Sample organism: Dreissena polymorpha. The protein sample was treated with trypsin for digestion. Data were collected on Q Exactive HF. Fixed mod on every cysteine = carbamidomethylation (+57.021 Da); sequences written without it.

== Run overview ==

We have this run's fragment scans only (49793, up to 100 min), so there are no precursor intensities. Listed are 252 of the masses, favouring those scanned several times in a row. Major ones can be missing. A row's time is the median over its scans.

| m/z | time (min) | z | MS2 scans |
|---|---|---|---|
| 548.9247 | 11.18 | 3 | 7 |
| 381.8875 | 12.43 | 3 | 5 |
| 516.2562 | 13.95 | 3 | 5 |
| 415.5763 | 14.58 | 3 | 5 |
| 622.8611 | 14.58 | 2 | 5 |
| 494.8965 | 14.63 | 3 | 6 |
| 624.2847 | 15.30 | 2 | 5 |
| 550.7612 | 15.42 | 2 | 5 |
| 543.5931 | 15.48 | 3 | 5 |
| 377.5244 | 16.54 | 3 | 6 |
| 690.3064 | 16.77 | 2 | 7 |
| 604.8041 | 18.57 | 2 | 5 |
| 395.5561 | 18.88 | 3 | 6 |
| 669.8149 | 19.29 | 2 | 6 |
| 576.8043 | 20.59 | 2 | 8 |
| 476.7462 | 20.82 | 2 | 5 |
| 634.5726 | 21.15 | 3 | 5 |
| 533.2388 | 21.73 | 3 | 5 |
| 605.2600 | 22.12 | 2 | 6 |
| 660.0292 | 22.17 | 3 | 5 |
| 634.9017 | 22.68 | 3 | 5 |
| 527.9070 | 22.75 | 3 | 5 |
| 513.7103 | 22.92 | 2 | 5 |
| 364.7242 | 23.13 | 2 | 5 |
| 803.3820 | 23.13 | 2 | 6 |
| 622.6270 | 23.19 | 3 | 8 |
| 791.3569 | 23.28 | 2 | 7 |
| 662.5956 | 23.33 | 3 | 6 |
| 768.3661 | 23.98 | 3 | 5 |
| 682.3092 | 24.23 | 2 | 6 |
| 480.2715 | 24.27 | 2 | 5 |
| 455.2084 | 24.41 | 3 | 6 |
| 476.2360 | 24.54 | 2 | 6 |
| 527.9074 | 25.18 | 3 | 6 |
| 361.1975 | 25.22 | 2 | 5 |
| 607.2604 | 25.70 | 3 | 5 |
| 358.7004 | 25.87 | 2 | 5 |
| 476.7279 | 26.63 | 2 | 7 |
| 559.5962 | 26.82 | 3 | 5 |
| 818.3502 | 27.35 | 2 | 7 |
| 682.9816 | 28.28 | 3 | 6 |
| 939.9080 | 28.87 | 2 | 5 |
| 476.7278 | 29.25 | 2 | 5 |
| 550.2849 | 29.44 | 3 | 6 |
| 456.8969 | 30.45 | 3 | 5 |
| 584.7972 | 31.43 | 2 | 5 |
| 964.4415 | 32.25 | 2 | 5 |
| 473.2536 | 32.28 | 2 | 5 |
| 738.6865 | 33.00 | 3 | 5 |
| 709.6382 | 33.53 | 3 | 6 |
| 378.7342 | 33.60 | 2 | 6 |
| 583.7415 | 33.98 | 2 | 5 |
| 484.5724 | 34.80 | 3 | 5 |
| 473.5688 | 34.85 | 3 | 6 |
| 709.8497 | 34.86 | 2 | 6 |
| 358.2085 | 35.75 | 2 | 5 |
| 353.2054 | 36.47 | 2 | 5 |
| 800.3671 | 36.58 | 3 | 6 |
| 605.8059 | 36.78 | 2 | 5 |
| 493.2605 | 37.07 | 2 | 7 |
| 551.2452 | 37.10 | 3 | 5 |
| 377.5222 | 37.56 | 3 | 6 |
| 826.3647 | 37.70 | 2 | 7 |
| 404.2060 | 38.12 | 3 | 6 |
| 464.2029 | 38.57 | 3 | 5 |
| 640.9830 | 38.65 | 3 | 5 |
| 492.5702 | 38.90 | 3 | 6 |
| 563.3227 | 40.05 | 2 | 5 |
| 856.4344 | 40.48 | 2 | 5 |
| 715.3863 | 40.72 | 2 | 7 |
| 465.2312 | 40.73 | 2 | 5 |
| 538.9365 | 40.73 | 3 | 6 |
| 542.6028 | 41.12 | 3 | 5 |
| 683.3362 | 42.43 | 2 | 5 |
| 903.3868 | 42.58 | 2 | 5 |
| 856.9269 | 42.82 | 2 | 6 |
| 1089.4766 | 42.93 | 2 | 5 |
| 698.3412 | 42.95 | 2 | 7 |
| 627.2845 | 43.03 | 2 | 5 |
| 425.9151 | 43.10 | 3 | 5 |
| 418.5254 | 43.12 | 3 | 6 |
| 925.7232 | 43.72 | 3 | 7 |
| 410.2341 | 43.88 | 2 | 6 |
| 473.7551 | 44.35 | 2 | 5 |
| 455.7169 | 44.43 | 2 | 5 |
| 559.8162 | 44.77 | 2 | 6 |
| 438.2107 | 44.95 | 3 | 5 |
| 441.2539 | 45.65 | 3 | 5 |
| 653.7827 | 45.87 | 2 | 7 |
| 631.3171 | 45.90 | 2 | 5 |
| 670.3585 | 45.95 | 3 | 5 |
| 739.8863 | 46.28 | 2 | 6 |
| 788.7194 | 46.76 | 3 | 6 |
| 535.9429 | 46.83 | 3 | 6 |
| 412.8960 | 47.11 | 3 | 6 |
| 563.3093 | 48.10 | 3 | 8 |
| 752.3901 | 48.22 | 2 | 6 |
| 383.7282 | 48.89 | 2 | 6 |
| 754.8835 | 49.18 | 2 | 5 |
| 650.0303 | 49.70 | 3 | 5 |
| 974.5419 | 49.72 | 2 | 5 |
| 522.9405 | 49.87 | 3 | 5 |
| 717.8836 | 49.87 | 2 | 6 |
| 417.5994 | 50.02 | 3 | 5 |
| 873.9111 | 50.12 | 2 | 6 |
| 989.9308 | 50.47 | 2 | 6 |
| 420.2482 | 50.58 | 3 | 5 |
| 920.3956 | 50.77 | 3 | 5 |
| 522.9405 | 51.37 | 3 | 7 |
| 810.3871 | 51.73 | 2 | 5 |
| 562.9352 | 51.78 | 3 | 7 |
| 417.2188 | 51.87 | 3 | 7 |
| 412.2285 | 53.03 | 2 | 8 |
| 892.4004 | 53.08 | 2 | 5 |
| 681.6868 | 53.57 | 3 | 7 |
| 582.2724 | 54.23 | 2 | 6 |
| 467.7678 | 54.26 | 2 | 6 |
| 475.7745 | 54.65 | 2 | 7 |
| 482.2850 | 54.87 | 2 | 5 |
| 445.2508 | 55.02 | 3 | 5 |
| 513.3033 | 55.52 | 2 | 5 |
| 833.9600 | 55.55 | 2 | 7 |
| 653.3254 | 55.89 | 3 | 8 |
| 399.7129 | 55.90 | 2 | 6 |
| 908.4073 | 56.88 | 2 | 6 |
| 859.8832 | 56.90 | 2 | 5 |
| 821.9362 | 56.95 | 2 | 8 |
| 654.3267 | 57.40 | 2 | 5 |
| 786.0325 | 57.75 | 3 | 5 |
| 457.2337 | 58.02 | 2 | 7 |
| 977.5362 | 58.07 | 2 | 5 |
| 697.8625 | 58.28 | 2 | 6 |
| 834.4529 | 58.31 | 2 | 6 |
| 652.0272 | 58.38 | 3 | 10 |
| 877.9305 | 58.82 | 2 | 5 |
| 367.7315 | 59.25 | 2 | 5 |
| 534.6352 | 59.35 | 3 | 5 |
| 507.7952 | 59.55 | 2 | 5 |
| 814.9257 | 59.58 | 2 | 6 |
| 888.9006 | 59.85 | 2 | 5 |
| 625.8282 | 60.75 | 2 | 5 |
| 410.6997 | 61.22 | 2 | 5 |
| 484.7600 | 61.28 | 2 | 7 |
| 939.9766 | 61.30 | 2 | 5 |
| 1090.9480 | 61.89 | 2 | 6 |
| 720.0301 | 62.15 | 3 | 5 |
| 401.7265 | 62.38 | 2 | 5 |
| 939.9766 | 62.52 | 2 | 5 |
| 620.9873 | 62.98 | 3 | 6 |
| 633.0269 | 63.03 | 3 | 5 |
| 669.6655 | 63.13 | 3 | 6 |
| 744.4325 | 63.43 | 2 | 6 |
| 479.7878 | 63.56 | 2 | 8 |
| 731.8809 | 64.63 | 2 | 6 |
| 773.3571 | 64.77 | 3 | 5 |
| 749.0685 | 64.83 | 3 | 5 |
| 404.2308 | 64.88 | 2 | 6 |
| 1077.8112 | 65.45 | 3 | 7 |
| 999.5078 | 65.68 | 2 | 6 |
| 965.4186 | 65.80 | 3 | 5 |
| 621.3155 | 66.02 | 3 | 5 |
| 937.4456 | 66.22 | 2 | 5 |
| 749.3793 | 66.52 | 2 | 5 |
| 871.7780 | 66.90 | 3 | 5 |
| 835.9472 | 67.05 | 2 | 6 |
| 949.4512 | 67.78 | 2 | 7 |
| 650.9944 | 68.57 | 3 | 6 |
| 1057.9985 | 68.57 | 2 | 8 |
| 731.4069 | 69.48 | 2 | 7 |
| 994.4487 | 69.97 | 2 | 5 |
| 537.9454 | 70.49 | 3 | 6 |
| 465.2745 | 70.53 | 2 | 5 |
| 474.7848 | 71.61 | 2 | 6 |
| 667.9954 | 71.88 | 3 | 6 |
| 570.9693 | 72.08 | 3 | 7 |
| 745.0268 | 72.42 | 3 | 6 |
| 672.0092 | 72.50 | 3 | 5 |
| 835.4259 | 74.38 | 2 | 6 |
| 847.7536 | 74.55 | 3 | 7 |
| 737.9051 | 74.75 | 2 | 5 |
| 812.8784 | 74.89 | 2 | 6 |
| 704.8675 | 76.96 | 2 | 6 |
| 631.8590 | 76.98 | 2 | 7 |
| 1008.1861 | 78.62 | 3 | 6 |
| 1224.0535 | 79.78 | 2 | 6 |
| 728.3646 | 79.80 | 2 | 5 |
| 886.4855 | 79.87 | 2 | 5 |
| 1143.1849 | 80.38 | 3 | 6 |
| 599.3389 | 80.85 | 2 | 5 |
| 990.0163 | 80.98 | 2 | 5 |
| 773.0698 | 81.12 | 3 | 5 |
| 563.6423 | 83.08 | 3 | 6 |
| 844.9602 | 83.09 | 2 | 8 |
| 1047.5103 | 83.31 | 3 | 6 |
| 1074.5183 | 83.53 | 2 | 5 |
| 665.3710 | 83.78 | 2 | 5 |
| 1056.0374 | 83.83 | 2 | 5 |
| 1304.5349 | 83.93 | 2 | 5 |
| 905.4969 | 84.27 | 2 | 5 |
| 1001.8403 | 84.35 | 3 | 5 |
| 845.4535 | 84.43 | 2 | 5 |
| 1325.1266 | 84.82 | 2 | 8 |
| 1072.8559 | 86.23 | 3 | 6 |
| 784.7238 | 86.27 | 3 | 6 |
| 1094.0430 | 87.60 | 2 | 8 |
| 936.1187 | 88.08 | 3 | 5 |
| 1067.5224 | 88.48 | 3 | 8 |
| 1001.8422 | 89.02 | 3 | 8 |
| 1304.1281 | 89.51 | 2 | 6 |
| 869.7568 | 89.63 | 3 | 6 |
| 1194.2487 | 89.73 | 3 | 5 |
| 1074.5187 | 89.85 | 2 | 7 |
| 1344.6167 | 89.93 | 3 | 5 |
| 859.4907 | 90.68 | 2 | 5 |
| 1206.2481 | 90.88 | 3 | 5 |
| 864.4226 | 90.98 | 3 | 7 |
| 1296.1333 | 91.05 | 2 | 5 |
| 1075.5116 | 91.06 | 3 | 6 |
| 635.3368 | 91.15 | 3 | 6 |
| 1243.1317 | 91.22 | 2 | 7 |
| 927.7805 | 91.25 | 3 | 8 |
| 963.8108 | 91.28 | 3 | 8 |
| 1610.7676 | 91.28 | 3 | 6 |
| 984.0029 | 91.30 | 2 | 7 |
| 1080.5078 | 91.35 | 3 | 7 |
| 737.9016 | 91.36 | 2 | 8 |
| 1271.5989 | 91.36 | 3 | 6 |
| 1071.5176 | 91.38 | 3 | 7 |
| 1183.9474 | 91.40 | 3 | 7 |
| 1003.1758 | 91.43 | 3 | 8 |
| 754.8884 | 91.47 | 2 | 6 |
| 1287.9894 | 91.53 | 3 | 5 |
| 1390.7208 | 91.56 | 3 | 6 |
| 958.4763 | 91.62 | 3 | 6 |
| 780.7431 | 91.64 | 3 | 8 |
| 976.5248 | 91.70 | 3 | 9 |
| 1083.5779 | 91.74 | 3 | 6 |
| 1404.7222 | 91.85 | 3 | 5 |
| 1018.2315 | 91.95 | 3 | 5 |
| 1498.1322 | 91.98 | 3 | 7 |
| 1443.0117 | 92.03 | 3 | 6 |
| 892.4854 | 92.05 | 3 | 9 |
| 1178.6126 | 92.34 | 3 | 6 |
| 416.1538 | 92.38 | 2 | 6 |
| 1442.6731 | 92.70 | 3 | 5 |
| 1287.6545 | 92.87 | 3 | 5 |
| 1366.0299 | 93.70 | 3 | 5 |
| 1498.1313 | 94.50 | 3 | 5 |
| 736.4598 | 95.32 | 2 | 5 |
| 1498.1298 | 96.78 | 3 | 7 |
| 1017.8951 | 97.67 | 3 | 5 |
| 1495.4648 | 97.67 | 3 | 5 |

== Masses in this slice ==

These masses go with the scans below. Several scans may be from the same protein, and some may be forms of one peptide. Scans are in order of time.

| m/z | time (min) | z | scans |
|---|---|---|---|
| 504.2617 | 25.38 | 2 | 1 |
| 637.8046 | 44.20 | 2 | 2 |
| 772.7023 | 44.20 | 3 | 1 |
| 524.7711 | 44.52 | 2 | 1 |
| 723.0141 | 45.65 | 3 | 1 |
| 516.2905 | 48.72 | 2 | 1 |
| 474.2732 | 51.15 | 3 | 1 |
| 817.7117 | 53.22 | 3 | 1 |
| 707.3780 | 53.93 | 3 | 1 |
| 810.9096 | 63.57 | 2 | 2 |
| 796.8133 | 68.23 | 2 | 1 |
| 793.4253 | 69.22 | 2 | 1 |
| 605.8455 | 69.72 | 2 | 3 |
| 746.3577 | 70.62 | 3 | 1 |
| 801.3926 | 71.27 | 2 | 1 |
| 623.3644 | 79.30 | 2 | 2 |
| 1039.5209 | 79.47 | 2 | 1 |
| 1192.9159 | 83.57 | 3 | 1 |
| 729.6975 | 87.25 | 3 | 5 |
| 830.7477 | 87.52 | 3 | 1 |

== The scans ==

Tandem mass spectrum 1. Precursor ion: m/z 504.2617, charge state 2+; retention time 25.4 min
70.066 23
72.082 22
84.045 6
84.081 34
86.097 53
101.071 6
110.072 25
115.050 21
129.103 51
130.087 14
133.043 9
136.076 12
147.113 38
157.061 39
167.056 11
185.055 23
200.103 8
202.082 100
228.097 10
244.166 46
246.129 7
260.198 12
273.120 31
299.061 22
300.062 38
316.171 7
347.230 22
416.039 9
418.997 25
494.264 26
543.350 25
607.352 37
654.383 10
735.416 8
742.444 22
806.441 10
Ion assignments:
m/z 147.113: y1+ +K
m/z 260.198: y2+ +I
m/z 347.230: y3+ +S
m/z 494.264: y4+ +M[Oxidation]
m/z 607.352: y5+ +I
m/z 735.416: y6+ +Q
m/z 806.441: y7+ +A
m/z 202.082: b2+ +SN
m/z 273.120: b3+ +A
m/z 129.103: y1-H2O+
m/z 130.087: y1-NH3+
m/z 543.350: y5-CH4SO+
m/z 742.444: y7-CH4SO+
m/z 185.055: b2-NH3+
m/z 200.103: int AQ
m/z 84.045: immonium Q-NH3
m/z 84.081: immonium K-NH3
m/z 86.097: immonium L/I
m/z 101.071: immonium Q
Candidates, best first:
* SNAQIM[Oxidation]SIK - 99%
From: Annexin (DPMN_055249, A0A9D4HQH4)

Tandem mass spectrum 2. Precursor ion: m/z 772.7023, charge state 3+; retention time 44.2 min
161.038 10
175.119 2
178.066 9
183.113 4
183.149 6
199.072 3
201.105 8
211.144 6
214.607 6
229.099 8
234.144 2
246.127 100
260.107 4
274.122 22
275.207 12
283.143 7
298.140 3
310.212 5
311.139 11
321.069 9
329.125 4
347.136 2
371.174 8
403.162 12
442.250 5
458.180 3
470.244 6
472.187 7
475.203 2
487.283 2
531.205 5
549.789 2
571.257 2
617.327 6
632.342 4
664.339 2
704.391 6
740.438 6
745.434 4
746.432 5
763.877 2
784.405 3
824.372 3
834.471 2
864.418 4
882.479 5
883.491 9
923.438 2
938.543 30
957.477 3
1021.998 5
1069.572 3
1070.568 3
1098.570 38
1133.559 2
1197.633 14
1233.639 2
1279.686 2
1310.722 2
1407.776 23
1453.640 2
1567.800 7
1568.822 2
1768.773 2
Ion assignments:
m/z 275.207: y2+ +KK
m/z 487.283: y4+ +PD
m/z 740.438: y6+ +PR
m/z 938.543: y8+ +PT
m/z 1098.570: y9+ +C
m/z 549.789: y9++
m/z 1197.633: y10+ +V
m/z 1310.722: y11+ +L
m/z 1407.776: y12+ +P
m/z 704.391: y12++
m/z 1567.800: y13+ +C
m/z 784.405: y13++
m/z 864.418: y14++ +C
m/z 957.477: y16++ +SV
m/z 1021.998: y17++ +E
m/z 274.122: b2+ +CI
m/z 403.162: b3+ +E
m/z 472.187: b4-H2O+
m/z 571.257: b5-H2O+
m/z 246.127: a2+
m/z 183.149: int PL-CO
m/z 211.144: int PL
m/z 260.107: int VC
m/z 310.212: int PLV
m/z 321.069: int CC
m/z 329.125: int SVC-H2O
m/z 347.136: int SVC
m/z 371.174: int CPL
m/z 470.244: int CPLV
m/z 531.205: int CCPL
m/z 664.339: int PTPRPD
Candidates, best first:
* CIESVCCPLVCPTPRPDKK - 99%
From: WAP domain-containing protein (DPMN_097760, A0A9D4R4U9)

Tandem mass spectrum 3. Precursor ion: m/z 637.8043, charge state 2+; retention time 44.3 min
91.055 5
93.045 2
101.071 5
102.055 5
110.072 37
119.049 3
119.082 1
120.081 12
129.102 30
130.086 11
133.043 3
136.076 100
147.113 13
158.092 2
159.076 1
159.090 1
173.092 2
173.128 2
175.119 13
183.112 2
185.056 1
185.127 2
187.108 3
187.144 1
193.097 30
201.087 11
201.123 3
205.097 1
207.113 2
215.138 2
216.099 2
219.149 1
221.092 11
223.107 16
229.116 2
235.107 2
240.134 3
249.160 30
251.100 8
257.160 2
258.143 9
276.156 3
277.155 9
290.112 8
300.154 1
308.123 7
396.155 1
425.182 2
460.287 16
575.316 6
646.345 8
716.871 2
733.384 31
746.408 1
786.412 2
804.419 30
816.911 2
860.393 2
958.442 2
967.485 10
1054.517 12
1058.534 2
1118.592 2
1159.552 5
Ion assignments:
m/z 175.119: y1+ +R
m/z 460.287: y4+ +SVV
m/z 575.316: y5+ +D
m/z 646.345: y6+ +A
m/z 733.384: y7+ +S
m/z 804.419: y8+ +A
m/z 967.485: y9+ +Y
m/z 1054.517: y10+ +S
m/z 221.092: b2+ +GY
m/z 308.123: b3+ +S
m/z 158.092: y1-NH3+
m/z 257.160: y2-NH3+
m/z 786.412: y8-H2O+
m/z 290.112: b3-H2O+
m/z 193.097: a2+
m/z 159.076: int AS
m/z 187.108: int SV
m/z 207.113: int YA-CO
m/z 223.107: int YS-CO
m/z 235.107: int YA
m/z 251.100: int YS
m/z 136.076: immonium Y
Candidates, best first:
* GYSYASADSVVR - 99%
From: C1q domain-containing protein (DPMN_181975, A0A9D4I4X3)

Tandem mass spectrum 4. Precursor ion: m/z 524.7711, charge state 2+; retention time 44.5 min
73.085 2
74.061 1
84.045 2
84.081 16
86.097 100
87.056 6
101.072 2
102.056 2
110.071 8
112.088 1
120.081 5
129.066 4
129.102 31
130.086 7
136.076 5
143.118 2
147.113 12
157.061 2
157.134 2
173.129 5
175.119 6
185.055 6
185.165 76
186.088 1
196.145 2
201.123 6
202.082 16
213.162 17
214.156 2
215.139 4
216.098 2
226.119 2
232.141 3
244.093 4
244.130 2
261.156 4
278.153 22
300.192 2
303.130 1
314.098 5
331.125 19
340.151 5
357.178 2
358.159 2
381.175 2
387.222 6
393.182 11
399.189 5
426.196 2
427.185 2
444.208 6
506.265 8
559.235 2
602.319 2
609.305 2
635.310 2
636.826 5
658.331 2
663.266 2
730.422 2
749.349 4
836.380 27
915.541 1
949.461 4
Ion assignments:
m/z 147.113: y1+ +K
m/z 278.153: y2+ +M
m/z 393.182: y3+ +D
m/z 506.265: y4+ +L
m/z 635.310: y5+ +E
m/z 749.349: y6+ +N
m/z 836.380: y7+ +S
m/z 949.461: y8+ +L
m/z 213.162: b2+ +VL
m/z 300.192: b3+ +S
m/z 129.102: y1-H2O+
m/z 130.086: y1-NH3+
m/z 185.165: a2+
m/z 173.129: int LS-CO
m/z 201.123: int LS
m/z 202.082: int SN
m/z 216.098: int NE-CO
m/z 244.093: int NE
m/z 331.125: int SNE
m/z 340.151: int ELD-H2O
m/z 357.178: int NEL
m/z 358.159: int ELD
m/z 444.208: int LSNE
m/z 84.045: immonium E-H2O
m/z 84.081: immonium K-NH3
m/z 86.097: immonium L/I
m/z 87.056: immonium N
m/z 102.056: immonium E
Candidates, best first:
* VLSNELDMK - 75%

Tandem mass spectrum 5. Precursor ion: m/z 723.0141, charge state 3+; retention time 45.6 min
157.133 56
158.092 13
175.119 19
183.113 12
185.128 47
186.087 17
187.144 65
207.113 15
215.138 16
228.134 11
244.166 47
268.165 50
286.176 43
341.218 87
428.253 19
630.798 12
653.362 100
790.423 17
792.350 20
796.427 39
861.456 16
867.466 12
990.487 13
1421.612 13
Ion assignments:
m/z 244.166: y2+ +PK
m/z 341.218: y3+ +P
m/z 428.253: y4+ +S
m/z 653.362: y6+ +PQ
m/z 790.423: y7+ +H
m/z 861.456: y8+ +A
m/z 792.350: y14++
m/z 185.128: b2+ +LA
m/z 286.176: b3+ +T
m/z 268.165: b3-H2O+
m/z 157.133: a2+
m/z 158.092: int NA-CO
m/z 186.087: int NA
m/z 187.144: int TL-CO
m/z 215.138: int TL
m/z 228.134: int LN
Candidates, best first:
* LATLNAYDDAEEAHPQSPPK - 99%
From: Neuronal membrane glycoprotein M6-b (DPMN_107315, A0A9D4K6X4)

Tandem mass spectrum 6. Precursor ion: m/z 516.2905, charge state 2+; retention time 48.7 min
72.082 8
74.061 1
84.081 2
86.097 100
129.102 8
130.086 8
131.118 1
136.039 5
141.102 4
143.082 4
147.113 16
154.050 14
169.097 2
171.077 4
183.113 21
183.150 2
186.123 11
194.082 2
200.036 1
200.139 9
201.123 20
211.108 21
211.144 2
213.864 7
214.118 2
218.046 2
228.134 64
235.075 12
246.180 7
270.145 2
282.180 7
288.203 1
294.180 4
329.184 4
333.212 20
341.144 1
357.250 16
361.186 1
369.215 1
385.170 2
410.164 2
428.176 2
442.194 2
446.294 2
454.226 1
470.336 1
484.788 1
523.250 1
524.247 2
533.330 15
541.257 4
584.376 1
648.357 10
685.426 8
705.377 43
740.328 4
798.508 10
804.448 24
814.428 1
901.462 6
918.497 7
Ion assignments:
m/z 147.113: y1+ +K
m/z 246.180: y2+ +V
m/z 333.212: y3+ +S
m/z 446.294: y4+ +L
m/z 533.330: y5+ +S
m/z 648.357: y6+ +D
m/z 705.377: y7+ +G
m/z 804.448: y8+ +V
m/z 918.497: y9+ +N
m/z 228.134: b2+ +LN
m/z 129.102: y1-H2O+
m/z 130.086: y1-NH3+
m/z 901.462: y9-NH3+
m/z 211.108: b2-NH3+
m/z 200.139: a2+
m/z 183.113: int SL-H2O
m/z 186.123: int NV-CO
m/z 201.123: int SL
m/z 214.118: int NV
m/z 72.082: immonium V
m/z 84.081: immonium K-NH3
m/z 86.097: immonium L/I
Candidates, best first:
* LNVGDSLSVK - 75%

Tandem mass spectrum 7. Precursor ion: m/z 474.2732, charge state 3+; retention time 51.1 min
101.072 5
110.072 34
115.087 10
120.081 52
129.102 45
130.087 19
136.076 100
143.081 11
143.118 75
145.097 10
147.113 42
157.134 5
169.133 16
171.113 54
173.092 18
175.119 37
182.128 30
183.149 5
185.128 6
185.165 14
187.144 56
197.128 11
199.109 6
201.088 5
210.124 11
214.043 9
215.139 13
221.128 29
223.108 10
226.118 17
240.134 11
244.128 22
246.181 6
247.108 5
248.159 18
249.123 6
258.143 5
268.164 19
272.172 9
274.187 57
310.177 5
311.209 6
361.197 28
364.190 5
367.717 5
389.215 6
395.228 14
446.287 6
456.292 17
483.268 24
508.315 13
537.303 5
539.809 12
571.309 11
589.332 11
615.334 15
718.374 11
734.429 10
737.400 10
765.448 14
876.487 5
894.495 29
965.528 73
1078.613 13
Ion assignments:
m/z 147.113: y1+ +K
m/z 248.159: y2+ +T
m/z 395.228: y3+ +F
m/z 508.315: y4+ +L
m/z 765.448: y6+ +EK
m/z 894.495: y7+ +E
m/z 965.528: y8+ +A
m/z 483.268: y8++
m/z 1078.613: y9+ +I
m/z 539.809: y9++
m/z 171.113: b2+ +VA
m/z 129.102: y1-H2O+
m/z 130.087: y1-NH3+
m/z 876.487: y7-H2O+
m/z 143.118: a2+
m/z 226.118: int AAT-H2O
m/z 244.128: int AAT
m/z 120.081: immonium F
Candidates, best first:
* VAATIAEEKLFTK - 99%
From: Xylose isomerase (DPMN_174955, A0A9D4E6C1)

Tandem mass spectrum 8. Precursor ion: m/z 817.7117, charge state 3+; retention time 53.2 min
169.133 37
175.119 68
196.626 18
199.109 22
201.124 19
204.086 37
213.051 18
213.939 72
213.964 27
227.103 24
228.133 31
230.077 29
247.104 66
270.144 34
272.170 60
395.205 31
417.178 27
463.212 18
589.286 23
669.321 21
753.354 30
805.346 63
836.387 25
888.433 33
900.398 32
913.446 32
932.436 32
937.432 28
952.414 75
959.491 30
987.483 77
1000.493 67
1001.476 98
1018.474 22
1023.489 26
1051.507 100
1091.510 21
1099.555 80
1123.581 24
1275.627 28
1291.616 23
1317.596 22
Ion assignments: -
Candidates, best first: no reliable match

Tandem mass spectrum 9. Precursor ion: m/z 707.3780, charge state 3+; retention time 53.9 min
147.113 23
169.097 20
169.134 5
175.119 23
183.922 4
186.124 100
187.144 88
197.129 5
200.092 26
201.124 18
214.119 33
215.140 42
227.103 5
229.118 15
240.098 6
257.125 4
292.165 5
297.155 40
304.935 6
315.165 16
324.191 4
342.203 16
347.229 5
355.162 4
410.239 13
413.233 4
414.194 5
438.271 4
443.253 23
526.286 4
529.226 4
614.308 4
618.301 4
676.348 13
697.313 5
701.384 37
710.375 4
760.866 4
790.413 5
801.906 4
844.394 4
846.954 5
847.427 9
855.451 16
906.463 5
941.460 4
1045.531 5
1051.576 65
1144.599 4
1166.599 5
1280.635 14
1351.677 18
Ion assignments:
m/z 147.113: y1+ +K
m/z 438.271: y3+ +YK
m/z 855.451: y7+
m/z 1051.576: y9+ +PV
m/z 526.286: y9++
m/z 1280.635: y11+ +ND
m/z 1351.677: y12+ +A
m/z 676.348: y12++
m/z 790.413: y14++ +DI
m/z 846.954: y15++ +I
m/z 214.119: b2+ +NV
m/z 315.165: b3+ +T
m/z 1166.599: b11+
m/z 297.155: b3-H2O+
m/z 410.239: b4-H2O+
m/z 186.124: a2+
m/z 701.384: precursor-H2O+++
m/z 169.134: int PV-CO
m/z 187.144: int TI-CO
m/z 197.129: int PV
m/z 201.124: int VT
m/z 215.140: int TI
m/z 229.118: int ID
m/z 292.165: int YK
m/z 342.203: int IID
m/z 414.194: int DIAN
Candidates, best first:
* NVTIIDIANDPVSSKDYKK - 99%
From: Phosphatidylinositol transfer protein N-terminal domain-containing protein (DPMN_100123, A0A9D4LGS8)

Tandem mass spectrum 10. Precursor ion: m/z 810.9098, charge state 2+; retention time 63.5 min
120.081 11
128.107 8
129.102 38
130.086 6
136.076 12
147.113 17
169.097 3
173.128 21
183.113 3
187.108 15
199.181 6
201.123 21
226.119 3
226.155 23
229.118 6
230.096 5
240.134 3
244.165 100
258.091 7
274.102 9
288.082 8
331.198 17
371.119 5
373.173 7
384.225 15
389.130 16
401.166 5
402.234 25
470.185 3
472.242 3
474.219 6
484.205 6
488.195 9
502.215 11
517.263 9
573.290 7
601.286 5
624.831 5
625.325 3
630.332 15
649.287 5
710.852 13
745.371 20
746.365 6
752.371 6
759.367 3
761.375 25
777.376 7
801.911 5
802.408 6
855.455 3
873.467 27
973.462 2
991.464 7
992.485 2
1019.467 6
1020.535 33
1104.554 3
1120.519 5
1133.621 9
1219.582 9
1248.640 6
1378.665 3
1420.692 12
Ion assignments:
m/z 147.113: y1+ +K
m/z 244.165: y2+ +P
m/z 331.198: y3+ +S
m/z 402.234: y4+ +A
m/z 517.263: y5+ +D
m/z 745.371: y7+ +DI
m/z 873.467: y8+ +K
m/z 1020.535: y9+ +F
m/z 1133.621: y10+ +L
m/z 1248.640: y11+ +D
m/z 624.831: y11++
m/z 1420.692: y13+ +GD
m/z 710.852: y13++
m/z 761.375: y14++ +T
m/z 201.123: b2+ +VT
m/z 373.173: b4+ +GD
m/z 488.195: b5+ +D
m/z 601.286: b6+ +L
m/z 991.464: b9+ +FKD
m/z 1104.554: b10+ +I
m/z 1219.582: b11+ +D
m/z 129.102: y1-H2O+
m/z 130.086: y1-NH3+
m/z 226.155: y2-H2O+
m/z 384.225: y4-H2O+
m/z 855.455: y8-H2O+
m/z 752.371: y14-H2O++
m/z 183.113: b2-H2O+
m/z 240.134: b3-H2O+
m/z 470.185: b5-H2O+
m/z 973.462: b9-H2O+
m/z 173.128: a2+
m/z 573.290: a6+
m/z 801.911: precursor-H2O++
m/z 229.118: int DL
m/z 274.102: int TGD
m/z 288.082: int GDD
m/z 389.130: int TGDD
m/z 401.166: int GDDL
m/z 472.242: int KDID
m/z 120.081: immonium F
m/z 802.408: precursor-H2O++ isotope
Candidates, best first:
* VTGDDLFKDIDASPK - 75%

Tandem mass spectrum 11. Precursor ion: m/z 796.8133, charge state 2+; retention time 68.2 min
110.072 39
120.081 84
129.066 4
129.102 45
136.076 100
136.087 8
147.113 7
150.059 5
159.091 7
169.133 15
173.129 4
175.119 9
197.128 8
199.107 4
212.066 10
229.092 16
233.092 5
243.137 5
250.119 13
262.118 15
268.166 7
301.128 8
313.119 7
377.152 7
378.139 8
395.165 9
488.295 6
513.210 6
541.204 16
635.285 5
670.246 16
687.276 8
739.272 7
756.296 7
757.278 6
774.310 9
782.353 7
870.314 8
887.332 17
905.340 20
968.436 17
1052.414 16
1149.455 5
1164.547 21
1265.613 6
Ion assignments:
m/z 150.059: y1+ +M
m/z 313.119: y2+ +Y
m/z 541.204: y4+ +NN
m/z 395.165: b3+ +QEH
m/z 687.276: b5+ +YE
m/z 774.310: b6+ +S
m/z 905.340: b7+ +M
m/z 1052.414: b8+ +F
m/z 377.152: b3-H2O+
m/z 378.139: b3-NH3+
m/z 670.246: b5-NH3+
m/z 756.296: b6-H2O+
m/z 757.278: b6-NH3+
m/z 887.332: b7-H2O+
m/z 229.092: int NN
m/z 262.118: int FN
m/z 301.128: int HY
m/z 110.072: immonium H
m/z 120.081: immonium F
m/z 136.076: immonium Y
Candidates, best first:
* QEHYESMFNNYM - 99%
From: Xylose isomerase (DPMN_174955, A0A9D4E6C1)

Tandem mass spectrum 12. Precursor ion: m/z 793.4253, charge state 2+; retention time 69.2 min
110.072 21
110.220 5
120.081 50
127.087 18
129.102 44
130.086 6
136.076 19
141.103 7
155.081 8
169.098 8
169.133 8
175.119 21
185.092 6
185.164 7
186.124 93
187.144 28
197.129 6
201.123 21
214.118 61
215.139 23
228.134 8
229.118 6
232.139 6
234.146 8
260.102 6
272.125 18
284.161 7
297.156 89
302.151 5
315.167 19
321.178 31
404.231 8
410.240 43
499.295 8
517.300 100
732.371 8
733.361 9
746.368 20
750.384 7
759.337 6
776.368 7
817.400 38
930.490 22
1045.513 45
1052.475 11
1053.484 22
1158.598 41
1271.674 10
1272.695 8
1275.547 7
Relative to scan 9, the neutral mass is about 534.28 Da lighter. Recurring here: scan 9's b2+ and b3+. Shifted by that mass: scan 9's y7+ to 321.178 (y3+ here), y9+ to 517.300 (y5+ here), y11+ to 746.368 (y7+ here), y12+ to 817.400 (y8+ here).
Ion assignments:
m/z 234.146: y2+ +SK
m/z 321.178: y3+ +S
m/z 517.300: y5+ +PV
m/z 746.368: y7+ +ND
m/z 817.400: y8+ +A
m/z 930.490: y9+ +I
m/z 1045.513: y10+ +D
m/z 1158.598: y11+ +I
m/z 1271.674: y12+ +I
m/z 214.118: b2+ +NV
m/z 315.167: b3+ +T
m/z 129.102: y1-H2O+
m/z 130.086: y1-NH3+
m/z 499.295: y5-H2O+
m/z 297.156: b3-H2O+
m/z 410.240: b4-H2O+
m/z 186.124: a2+
m/z 169.133: int PV-CO
m/z 187.144: int TI-CO
m/z 197.129: int PV
m/z 201.123: int VT
m/z 215.139: int TI
m/z 229.118: int ID
m/z 284.161: int PVS
Candidates, best first:
* NVTIIDIANDPVSSK - 99%
From: Phosphatidylinositol transfer protein N-terminal domain-containing protein (DPMN_100123, A0A9D4LGS8)

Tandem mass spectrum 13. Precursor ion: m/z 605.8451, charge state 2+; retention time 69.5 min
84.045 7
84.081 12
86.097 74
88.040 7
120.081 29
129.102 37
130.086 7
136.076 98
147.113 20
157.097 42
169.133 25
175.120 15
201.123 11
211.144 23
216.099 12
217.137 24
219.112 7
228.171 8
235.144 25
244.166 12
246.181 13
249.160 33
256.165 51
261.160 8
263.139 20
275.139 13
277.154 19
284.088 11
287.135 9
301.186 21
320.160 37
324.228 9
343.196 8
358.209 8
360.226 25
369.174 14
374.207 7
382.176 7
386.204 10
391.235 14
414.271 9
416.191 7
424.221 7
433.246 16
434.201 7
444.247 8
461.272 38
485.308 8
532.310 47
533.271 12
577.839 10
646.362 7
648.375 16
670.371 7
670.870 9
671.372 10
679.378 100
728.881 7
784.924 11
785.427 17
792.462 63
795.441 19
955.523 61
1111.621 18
Ion assignments:
m/z 147.113: y1+ +K
m/z 246.181: y2+ +V
m/z 360.226: y3+ +N
m/z 461.272: y4+ +T
m/z 792.462: y7+ +LFA
m/z 955.523: y8+ +Y
m/z 1111.621: y10+ +GV
m/z 157.097: b2+ +VG
m/z 256.165: b3+ +V
m/z 532.310: b5+ +YL
m/z 679.378: b6+ +F
m/z 130.086: y1-NH3+
m/z 343.196: y3-NH3+
m/z 444.247: y4-NH3+
m/z 129.102: a2+
m/z 228.171: a3+
m/z 216.099: int TN
m/z 219.112: int FA
m/z 235.144: int VY-CO
m/z 249.160: int YL-CO
m/z 261.160: int LF
m/z 263.139: int VY
m/z 277.154: int YL
m/z 287.135: int ATN
m/z 320.160: int GVY
m/z 386.204: int ATNV
m/z 424.221: int YLF
m/z 433.246: int GVYL
m/z 434.201: int FATN
m/z 84.081: immonium K-NH3
m/z 86.097: immonium L/I
m/z 120.081: immonium F
m/z 136.076: immonium Y
Candidates, best first:
* VGVYLFATNVK - 75%

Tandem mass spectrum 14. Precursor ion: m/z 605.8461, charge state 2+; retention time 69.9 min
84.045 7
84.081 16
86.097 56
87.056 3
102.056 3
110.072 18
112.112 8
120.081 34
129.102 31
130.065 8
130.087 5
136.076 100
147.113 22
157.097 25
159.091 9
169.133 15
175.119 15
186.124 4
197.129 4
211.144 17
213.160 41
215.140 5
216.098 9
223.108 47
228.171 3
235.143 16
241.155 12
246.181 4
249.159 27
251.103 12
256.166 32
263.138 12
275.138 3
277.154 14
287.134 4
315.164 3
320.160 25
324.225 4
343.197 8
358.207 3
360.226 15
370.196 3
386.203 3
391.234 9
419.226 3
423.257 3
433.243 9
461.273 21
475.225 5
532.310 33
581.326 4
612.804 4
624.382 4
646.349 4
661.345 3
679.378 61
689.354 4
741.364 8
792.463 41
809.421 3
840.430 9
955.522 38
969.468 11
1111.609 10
Ion assignments:
m/z 147.113: y1+ +K
m/z 246.181: y2+ +V
m/z 360.226: y3+ +N
m/z 461.273: y4+ +T
m/z 792.463: y7+ +LFA
m/z 955.522: y8+ +Y
m/z 1111.609: y10+ +GV
m/z 157.097: b2+ +VG
m/z 256.166: b3+ +V
m/z 419.226: b4+ +Y
m/z 532.310: b5+ +L
m/z 679.378: b6+ +F
m/z 130.087: y1-NH3+
m/z 343.197: y3-NH3+
m/z 129.102: a2+
m/z 228.171: a3+
m/z 391.234: a4+
m/z 216.098: int TN
m/z 235.143: int VY-CO
m/z 249.159: int YL-CO
m/z 263.138: int VY
m/z 277.154: int YL
m/z 287.134: int ATN
m/z 315.164: int TNV
m/z 320.160: int GVY
m/z 386.203: int ATNV
m/z 433.243: int GVYL
m/z 84.081: immonium K-NH3
m/z 86.097: immonium L/I
m/z 87.056: immonium N
m/z 120.081: immonium F
m/z 136.076: immonium Y
Candidates, best first:
* VGVYLFATNVK - 75%

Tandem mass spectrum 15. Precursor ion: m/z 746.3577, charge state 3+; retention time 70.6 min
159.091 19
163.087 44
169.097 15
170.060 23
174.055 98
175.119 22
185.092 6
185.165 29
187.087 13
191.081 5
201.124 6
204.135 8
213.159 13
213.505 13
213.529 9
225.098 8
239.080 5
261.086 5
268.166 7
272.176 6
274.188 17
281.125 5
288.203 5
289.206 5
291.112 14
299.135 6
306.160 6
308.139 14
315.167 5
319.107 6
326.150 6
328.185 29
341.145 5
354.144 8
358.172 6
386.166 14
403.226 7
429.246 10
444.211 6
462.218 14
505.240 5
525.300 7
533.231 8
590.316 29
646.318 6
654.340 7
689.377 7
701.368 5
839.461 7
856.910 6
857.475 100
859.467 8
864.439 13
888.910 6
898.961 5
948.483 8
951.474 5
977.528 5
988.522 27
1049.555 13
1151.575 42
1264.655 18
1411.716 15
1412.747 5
Ion assignments: -
Candidates, best first: no reliable match

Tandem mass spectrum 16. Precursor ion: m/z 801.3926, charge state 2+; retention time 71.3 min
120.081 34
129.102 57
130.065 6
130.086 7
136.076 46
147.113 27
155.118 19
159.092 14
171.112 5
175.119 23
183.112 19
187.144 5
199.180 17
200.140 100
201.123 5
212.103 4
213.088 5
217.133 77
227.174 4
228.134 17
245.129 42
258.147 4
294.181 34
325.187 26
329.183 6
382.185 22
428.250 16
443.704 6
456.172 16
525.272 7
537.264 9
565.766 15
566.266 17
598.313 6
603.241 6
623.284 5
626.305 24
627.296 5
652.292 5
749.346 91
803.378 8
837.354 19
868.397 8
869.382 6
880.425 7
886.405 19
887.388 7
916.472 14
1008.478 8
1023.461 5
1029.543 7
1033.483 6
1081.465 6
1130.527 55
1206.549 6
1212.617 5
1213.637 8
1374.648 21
Ion assignments:
m/z 147.113: y1+ +K
m/z 294.181: y2+ +F
m/z 537.264: y4+ +QD
m/z 652.292: y5+ +D
m/z 749.346: y6+ +P
m/z 886.405: y7+ +H
m/z 443.704: y7++
m/z 1033.483: y8+ +F
m/z 1130.527: y9+ +P
m/z 565.766: y9++
m/z 1374.648: y11+ +PF
m/z 228.134: b2+ +NL
m/z 325.187: b3+ +P
m/z 129.102: y1-H2O+
m/z 130.086: y1-NH3+
m/z 868.397: y7-H2O+
m/z 869.382: y7-NH3+
m/z 200.140: a2+
m/z 213.088: int PD
m/z 217.133: int PF-CO
m/z 245.129: int PF
m/z 382.185: int PFH
m/z 456.172: int PDQD
m/z 603.241: int PDQDF
m/z 626.305: int PFPFH
m/z 120.081: immonium F
m/z 566.266: y9++ isotope
Candidates, best first:
* NLPFPFHPDQDFK - 99%
From: Galectin (DPMN_087445, A0A9D4KU84)

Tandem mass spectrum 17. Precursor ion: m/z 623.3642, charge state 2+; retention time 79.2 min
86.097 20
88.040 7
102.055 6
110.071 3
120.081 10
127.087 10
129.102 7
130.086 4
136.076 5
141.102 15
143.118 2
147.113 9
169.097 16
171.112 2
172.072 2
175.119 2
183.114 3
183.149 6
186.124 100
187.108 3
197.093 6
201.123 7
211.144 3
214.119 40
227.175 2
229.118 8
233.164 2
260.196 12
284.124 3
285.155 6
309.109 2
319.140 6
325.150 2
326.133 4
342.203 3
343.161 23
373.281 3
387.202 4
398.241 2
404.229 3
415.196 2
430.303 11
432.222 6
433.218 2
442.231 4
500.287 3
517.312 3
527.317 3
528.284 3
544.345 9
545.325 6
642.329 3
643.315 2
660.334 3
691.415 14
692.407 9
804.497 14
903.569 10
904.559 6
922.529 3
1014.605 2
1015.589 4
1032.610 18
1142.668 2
Ion assignments:
m/z 147.113: y1+ +K
m/z 260.196: y2+ +L
m/z 373.281: y3+ +I
m/z 430.303: y4+ +G
m/z 544.345: y5+ +N
m/z 691.415: y6+ +F
m/z 804.497: y7+ +L
m/z 903.569: y8+ +V
m/z 1032.610: y9+ +E
m/z 214.119: b2+ +NV
m/z 343.161: b3+ +E
m/z 442.231: b4+ +V
m/z 129.102: y1-H2O+
m/z 130.086: y1-NH3+
m/z 527.317: y5-NH3+
m/z 1014.605: y9-H2O+
m/z 1015.589: y9-NH3+
m/z 197.093: b2-NH3+
m/z 325.150: b3-H2O+
m/z 326.133: b3-NH3+
m/z 186.124: a2+
m/z 143.118: int GI-CO
m/z 171.112: int GI
m/z 172.072: int NG
m/z 201.123: int VE-CO
m/z 227.175: int IL
m/z 229.118: int VE
m/z 285.155: int NGI
m/z 319.140: int FNG
m/z 342.203: int EVL
m/z 398.241: int NGIL
m/z 432.222: int LFNG
m/z 86.097: immonium L/I
m/z 102.055: immonium E
m/z 120.081: immonium F
Candidates, best first:
* NVEVLFNGILK - 75%

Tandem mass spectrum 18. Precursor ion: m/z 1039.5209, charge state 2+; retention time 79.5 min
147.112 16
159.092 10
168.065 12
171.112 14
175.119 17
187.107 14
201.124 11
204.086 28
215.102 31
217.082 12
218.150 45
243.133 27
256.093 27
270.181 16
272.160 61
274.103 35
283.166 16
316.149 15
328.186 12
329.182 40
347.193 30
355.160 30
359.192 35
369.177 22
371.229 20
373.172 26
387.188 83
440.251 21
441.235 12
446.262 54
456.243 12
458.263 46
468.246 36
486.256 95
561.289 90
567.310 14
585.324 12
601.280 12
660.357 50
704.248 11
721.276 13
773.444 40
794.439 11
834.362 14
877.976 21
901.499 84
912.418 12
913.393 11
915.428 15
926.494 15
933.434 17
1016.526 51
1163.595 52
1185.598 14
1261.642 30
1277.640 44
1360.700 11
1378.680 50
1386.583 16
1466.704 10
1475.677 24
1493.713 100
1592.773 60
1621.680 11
Ion assignments:
m/z 147.112: y1+ +K
m/z 218.150: y2+ +A
m/z 347.193: y3+ +E
m/z 446.262: y4+ +V
m/z 561.289: y5+ +D
m/z 660.357: y6+ +V
m/z 773.444: y7+ +L
m/z 901.499: y9+ +GA
m/z 1016.526: y10+ +D
m/z 1163.595: y11+ +F
m/z 1277.640: y12+ +N
m/z 1378.680: y13+ +T
m/z 1493.713: y14+ +D
m/z 1592.773: y15+ +V
m/z 215.102: b2+ +VD
m/z 316.149: b3+ +T
m/z 373.172: b4+ +G
m/z 486.256: b5+ +L
m/z 585.324: b6+ +V
m/z 201.124: y2-NH3+
m/z 329.182: y3-H2O+
m/z 355.160: b4-H2O+
m/z 468.246: b5-H2O+
m/z 567.310: b6-H2O+
m/z 187.107: a2+
m/z 458.263: a5+
m/z 171.112: int GL
m/z 217.082: int DT
m/z 256.093: int DTG-H2O
m/z 270.181: int GLV
m/z 272.160: int TGL
m/z 274.103: int DTG
m/z 328.186: int LVD
m/z 371.229: int TGLV
m/z 387.188: int DTGL
Candidates, best first:
* VDTGLVDTNFDGALVDVEAK - 75%

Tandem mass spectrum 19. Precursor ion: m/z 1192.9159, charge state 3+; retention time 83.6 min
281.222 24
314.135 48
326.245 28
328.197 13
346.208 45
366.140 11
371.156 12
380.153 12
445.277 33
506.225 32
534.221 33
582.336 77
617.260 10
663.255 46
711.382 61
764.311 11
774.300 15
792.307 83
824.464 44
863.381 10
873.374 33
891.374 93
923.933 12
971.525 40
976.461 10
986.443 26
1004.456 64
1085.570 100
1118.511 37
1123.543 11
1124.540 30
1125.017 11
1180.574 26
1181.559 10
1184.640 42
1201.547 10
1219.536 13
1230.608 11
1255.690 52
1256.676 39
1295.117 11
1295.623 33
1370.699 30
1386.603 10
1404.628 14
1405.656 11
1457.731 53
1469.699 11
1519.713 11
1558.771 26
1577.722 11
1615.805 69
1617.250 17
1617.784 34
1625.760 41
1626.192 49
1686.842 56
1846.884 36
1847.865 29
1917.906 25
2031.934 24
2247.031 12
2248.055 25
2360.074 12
Ion assignments:
m/z 346.208: y3+ +QAK
m/z 445.277: y4+ +V
m/z 582.336: y5+ +H
m/z 711.382: y6+ +E
m/z 824.464: y7+ +L
m/z 971.525: y8+ +F
m/z 1085.570: y9+ +N
m/z 1184.640: y10+ +V
m/z 1255.690: y11+ +A
m/z 1370.699: y12+ +D
m/z 1457.731: y13+ +S
m/z 1558.771: y14+ +T
m/z 1615.805: y15+ +G
m/z 1686.842: y16+ +A
m/z 1846.884: y17+ +C
m/z 923.933: y17++
m/z 1917.906: y18+ +A
m/z 2031.934: y19+ +N
m/z 2247.031: y21+ +NT
m/z 1180.574: y22++ +L
m/z 1519.713: y28++
m/z 1625.760: y30++ +PD
m/z 326.245: b3+ +VLI
m/z 328.197: y3-H2O+
m/z 1617.250: y30-NH3++
m/z 314.135: int PDT
m/z 371.156: int PDTG
m/z 534.221: int PDTGY
Candidates, best first:
* VLIPDTGYEEVLNTNACAGTSDAVNFLEHVQAK selected as M+1 - 98%
From: P/Homo B domain-containing protein (DPMN_111479, A0A9D4KDZ7)

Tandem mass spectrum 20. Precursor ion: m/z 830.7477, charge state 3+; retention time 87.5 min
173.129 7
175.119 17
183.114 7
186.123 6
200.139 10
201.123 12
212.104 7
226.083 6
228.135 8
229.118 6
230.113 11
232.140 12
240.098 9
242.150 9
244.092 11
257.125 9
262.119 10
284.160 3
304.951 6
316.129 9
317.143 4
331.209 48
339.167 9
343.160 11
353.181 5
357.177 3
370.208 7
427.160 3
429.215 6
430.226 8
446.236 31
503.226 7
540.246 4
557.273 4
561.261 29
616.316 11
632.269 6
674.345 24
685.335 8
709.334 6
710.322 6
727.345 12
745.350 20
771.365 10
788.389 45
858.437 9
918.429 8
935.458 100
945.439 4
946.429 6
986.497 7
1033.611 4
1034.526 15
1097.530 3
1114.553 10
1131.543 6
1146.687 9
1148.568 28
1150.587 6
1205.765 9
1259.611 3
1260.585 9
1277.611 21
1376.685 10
Ion assignments:
m/z 175.119: y1+ +R
m/z 232.140: y2+ +G
m/z 331.209: y3+ +V
m/z 446.236: y4+ +D
m/z 561.261: y5+ +D
m/z 674.345: y6+ +I
m/z 788.389: y7+ +N
m/z 935.458: y8+ +F
m/z 1034.526: y9+ +V
m/z 1148.568: y10+ +N
m/z 1277.611: y11+ +E
m/z 1376.685: y12+ +V
m/z 201.123: b2+ +IS
m/z 430.226: b4+ +TQ
m/z 745.350: b6+ +WE
m/z 858.437: b7+ +L
m/z 986.497: b8+ +Q
m/z 1114.553: b9+ +Q
m/z 771.365: y7-NH3+
m/z 918.429: y8-NH3+
m/z 1131.543: y10-NH3+
m/z 1259.611: y11-H2O+
m/z 1260.585: y11-NH3+
m/z 183.114: b2-H2O+
m/z 284.160: b3-H2O+
m/z 727.345: b6-H2O+
m/z 1097.530: b9-NH3+
m/z 173.129: a2+
m/z 200.139: int QV-CO
m/z 212.104: int TQ-H2O
m/z 226.083: int EN-H2O
m/z 228.135: int QV
m/z 229.118: int VE
m/z 230.113: int TQ
m/z 242.150: int LQ
m/z 244.092: int EN
m/z 257.125: int QQ
m/z 262.119: int FN
m/z 316.129: int WE
m/z 317.143: int STQ
m/z 339.167: int QVE-H2O
m/z 343.160: int VEN
m/z 357.177: int QVE
m/z 370.208: int LQQ
m/z 429.215: int WEL
m/z 503.226: int STQW
m/z 557.273: int QWEL
Candidates, best first:
* ISTQWELQQVENVFNIDDVGR - 75%

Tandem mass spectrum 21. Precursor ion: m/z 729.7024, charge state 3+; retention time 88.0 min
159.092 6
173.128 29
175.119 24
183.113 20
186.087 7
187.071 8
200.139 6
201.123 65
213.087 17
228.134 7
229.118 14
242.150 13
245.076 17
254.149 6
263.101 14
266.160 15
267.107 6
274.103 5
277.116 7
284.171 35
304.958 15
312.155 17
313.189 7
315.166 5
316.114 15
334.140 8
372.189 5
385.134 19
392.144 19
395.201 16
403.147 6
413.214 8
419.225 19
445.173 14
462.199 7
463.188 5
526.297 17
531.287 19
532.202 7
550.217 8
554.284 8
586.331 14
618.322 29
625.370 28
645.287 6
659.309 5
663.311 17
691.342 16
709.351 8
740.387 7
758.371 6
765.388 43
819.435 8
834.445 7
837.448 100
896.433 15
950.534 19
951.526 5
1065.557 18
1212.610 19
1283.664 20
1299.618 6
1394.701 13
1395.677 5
Ion assignments:
m/z 284.171: y2+ +HK
m/z 413.214: y3+ +E
m/z 526.297: y4+ +L
m/z 625.370: y5+ +V
m/z 313.189: y5++
m/z 740.387: y6+ +D
m/z 837.448: y7+ +P
m/z 419.225: y7++
m/z 950.534: y8+ +I
m/z 1065.557: y9+ +D
m/z 1212.610: y10+ +F
m/z 1283.664: y11+ +A
m/z 201.123: b2+ +LS
m/z 663.311: b6+
m/z 266.160: y2-H2O+
m/z 395.201: y3-H2O+
m/z 819.435: y7-H2O+
m/z 1394.701: y12-NH3+
m/z 183.113: b2-H2O+
m/z 254.149: b3-H2O+
m/z 645.287: b6-H2O+
m/z 758.371: b7-H2O+
m/z 173.128: a2+
m/z 187.071: int AD
m/z 213.087: int PD
m/z 242.150: int IQ
m/z 245.076: int DE
m/z 263.101: int FD
m/z 267.107: int EH
m/z 274.103: int SAD
m/z 277.116: int EF
m/z 312.155: int PDV
m/z 316.114: int ADE
m/z 334.140: int AFD
m/z 392.144: int DEF
m/z 403.147: int SADE
m/z 462.199: int QAFD
m/z 554.284: int PDVLE
m/z 691.342: int PDVLEH
Candidates, best first:
* LSADEFIQAFDIPDVLEHK - 99%
From: Follistatin-related protein 5 (DPMN_024156, A0A9D4LNT8)
Likely also present: DLYANVVLSGGTTMFSGIADR (3+, m/z 729.70): y1+ 175.119, b2+ 229.118, y5+ 531.287, y6+ 618.322, y7+ 765.388, y8+ 896.433

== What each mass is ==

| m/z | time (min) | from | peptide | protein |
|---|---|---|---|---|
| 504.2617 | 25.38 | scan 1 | SNAQIM[Oxidation]SIK | Annexin (A0A9D4HQH4) |
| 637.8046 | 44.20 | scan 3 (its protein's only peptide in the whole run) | GYSYASADSVVR | C1q domain-containing protein (A0A9D4I4X3) (rests on one peptide) |
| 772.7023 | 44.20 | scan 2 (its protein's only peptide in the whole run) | CIESVCCPLVCPTPRPDKK | WAP domain-containing protein (A0A9D4R4U9) (rests on one peptide) |
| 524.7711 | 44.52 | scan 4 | VLSNELDMK (uncertain) | - |
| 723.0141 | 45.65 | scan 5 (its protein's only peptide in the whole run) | LATLNAYDDAEEAHPQSPPK | Neuronal membrane glycoprotein M6-b (A0A9D4K6X4) (rests on one peptide) |
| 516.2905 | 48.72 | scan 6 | LNVGDSLSVK (uncertain) | - |
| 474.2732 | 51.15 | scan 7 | VAATIAEEKLFTK | Xylose isomerase (A0A9D4E6C1) |
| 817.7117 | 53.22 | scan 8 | unknown | - |
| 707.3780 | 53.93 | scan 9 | NVTIIDIANDPVSSKDYKK | Phosphatidylinositol transfer protein N-terminal domain-containing protein (A0A9D4LGS8) |
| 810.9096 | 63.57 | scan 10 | VTGDDLFKDIDASPK (uncertain) | - |
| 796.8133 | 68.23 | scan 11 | QEHYESMFNNYM | Xylose isomerase (A0A9D4E6C1) |
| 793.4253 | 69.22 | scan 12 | NVTIIDIANDPVSSK | Phosphatidylinositol transfer protein N-terminal domain-containing protein (A0A9D4LGS8) |
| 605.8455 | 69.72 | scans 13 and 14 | VGVYLFATNVK (uncertain) | - |
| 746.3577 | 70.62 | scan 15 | unknown | - |
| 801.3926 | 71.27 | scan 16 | NLPFPFHPDQDFK | Galectin (A0A9D4KU84) |
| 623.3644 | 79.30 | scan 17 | NVEVLFNGILK (uncertain) | - |
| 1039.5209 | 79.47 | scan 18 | VDTGLVDTNFDGALVDVEAK (uncertain) | - |
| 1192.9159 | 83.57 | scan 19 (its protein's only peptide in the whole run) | VLIPDTGYEEVLNTNACAGTSDAVNFLEHVQAK selected as M+1 | P/Homo B domain-containing protein (A0A9D4KDZ7) (rests on one peptide) |
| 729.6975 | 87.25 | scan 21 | LSADEFIQAFDIPDVLEHK | Follistatin-related protein 5 (A0A9D4LNT8) |
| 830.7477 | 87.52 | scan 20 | ISTQWELQQVENVFNIDDVGR (uncertain) | - |

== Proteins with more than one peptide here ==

- Scans 7 and 11: 2 peptides of Xylose isomerase (DPMN_174955, A0A9D4E6C1). These scans cover residues 135-147 and 191-202 of its 202 residues.
- Scans 9 and 12: 2 peptides of Phosphatidylinositol transfer protein N-terminal domain-containing protein (DPMN_100123, A0A9D4LGS8). These scans cover residues 159-177 of its 287 residues.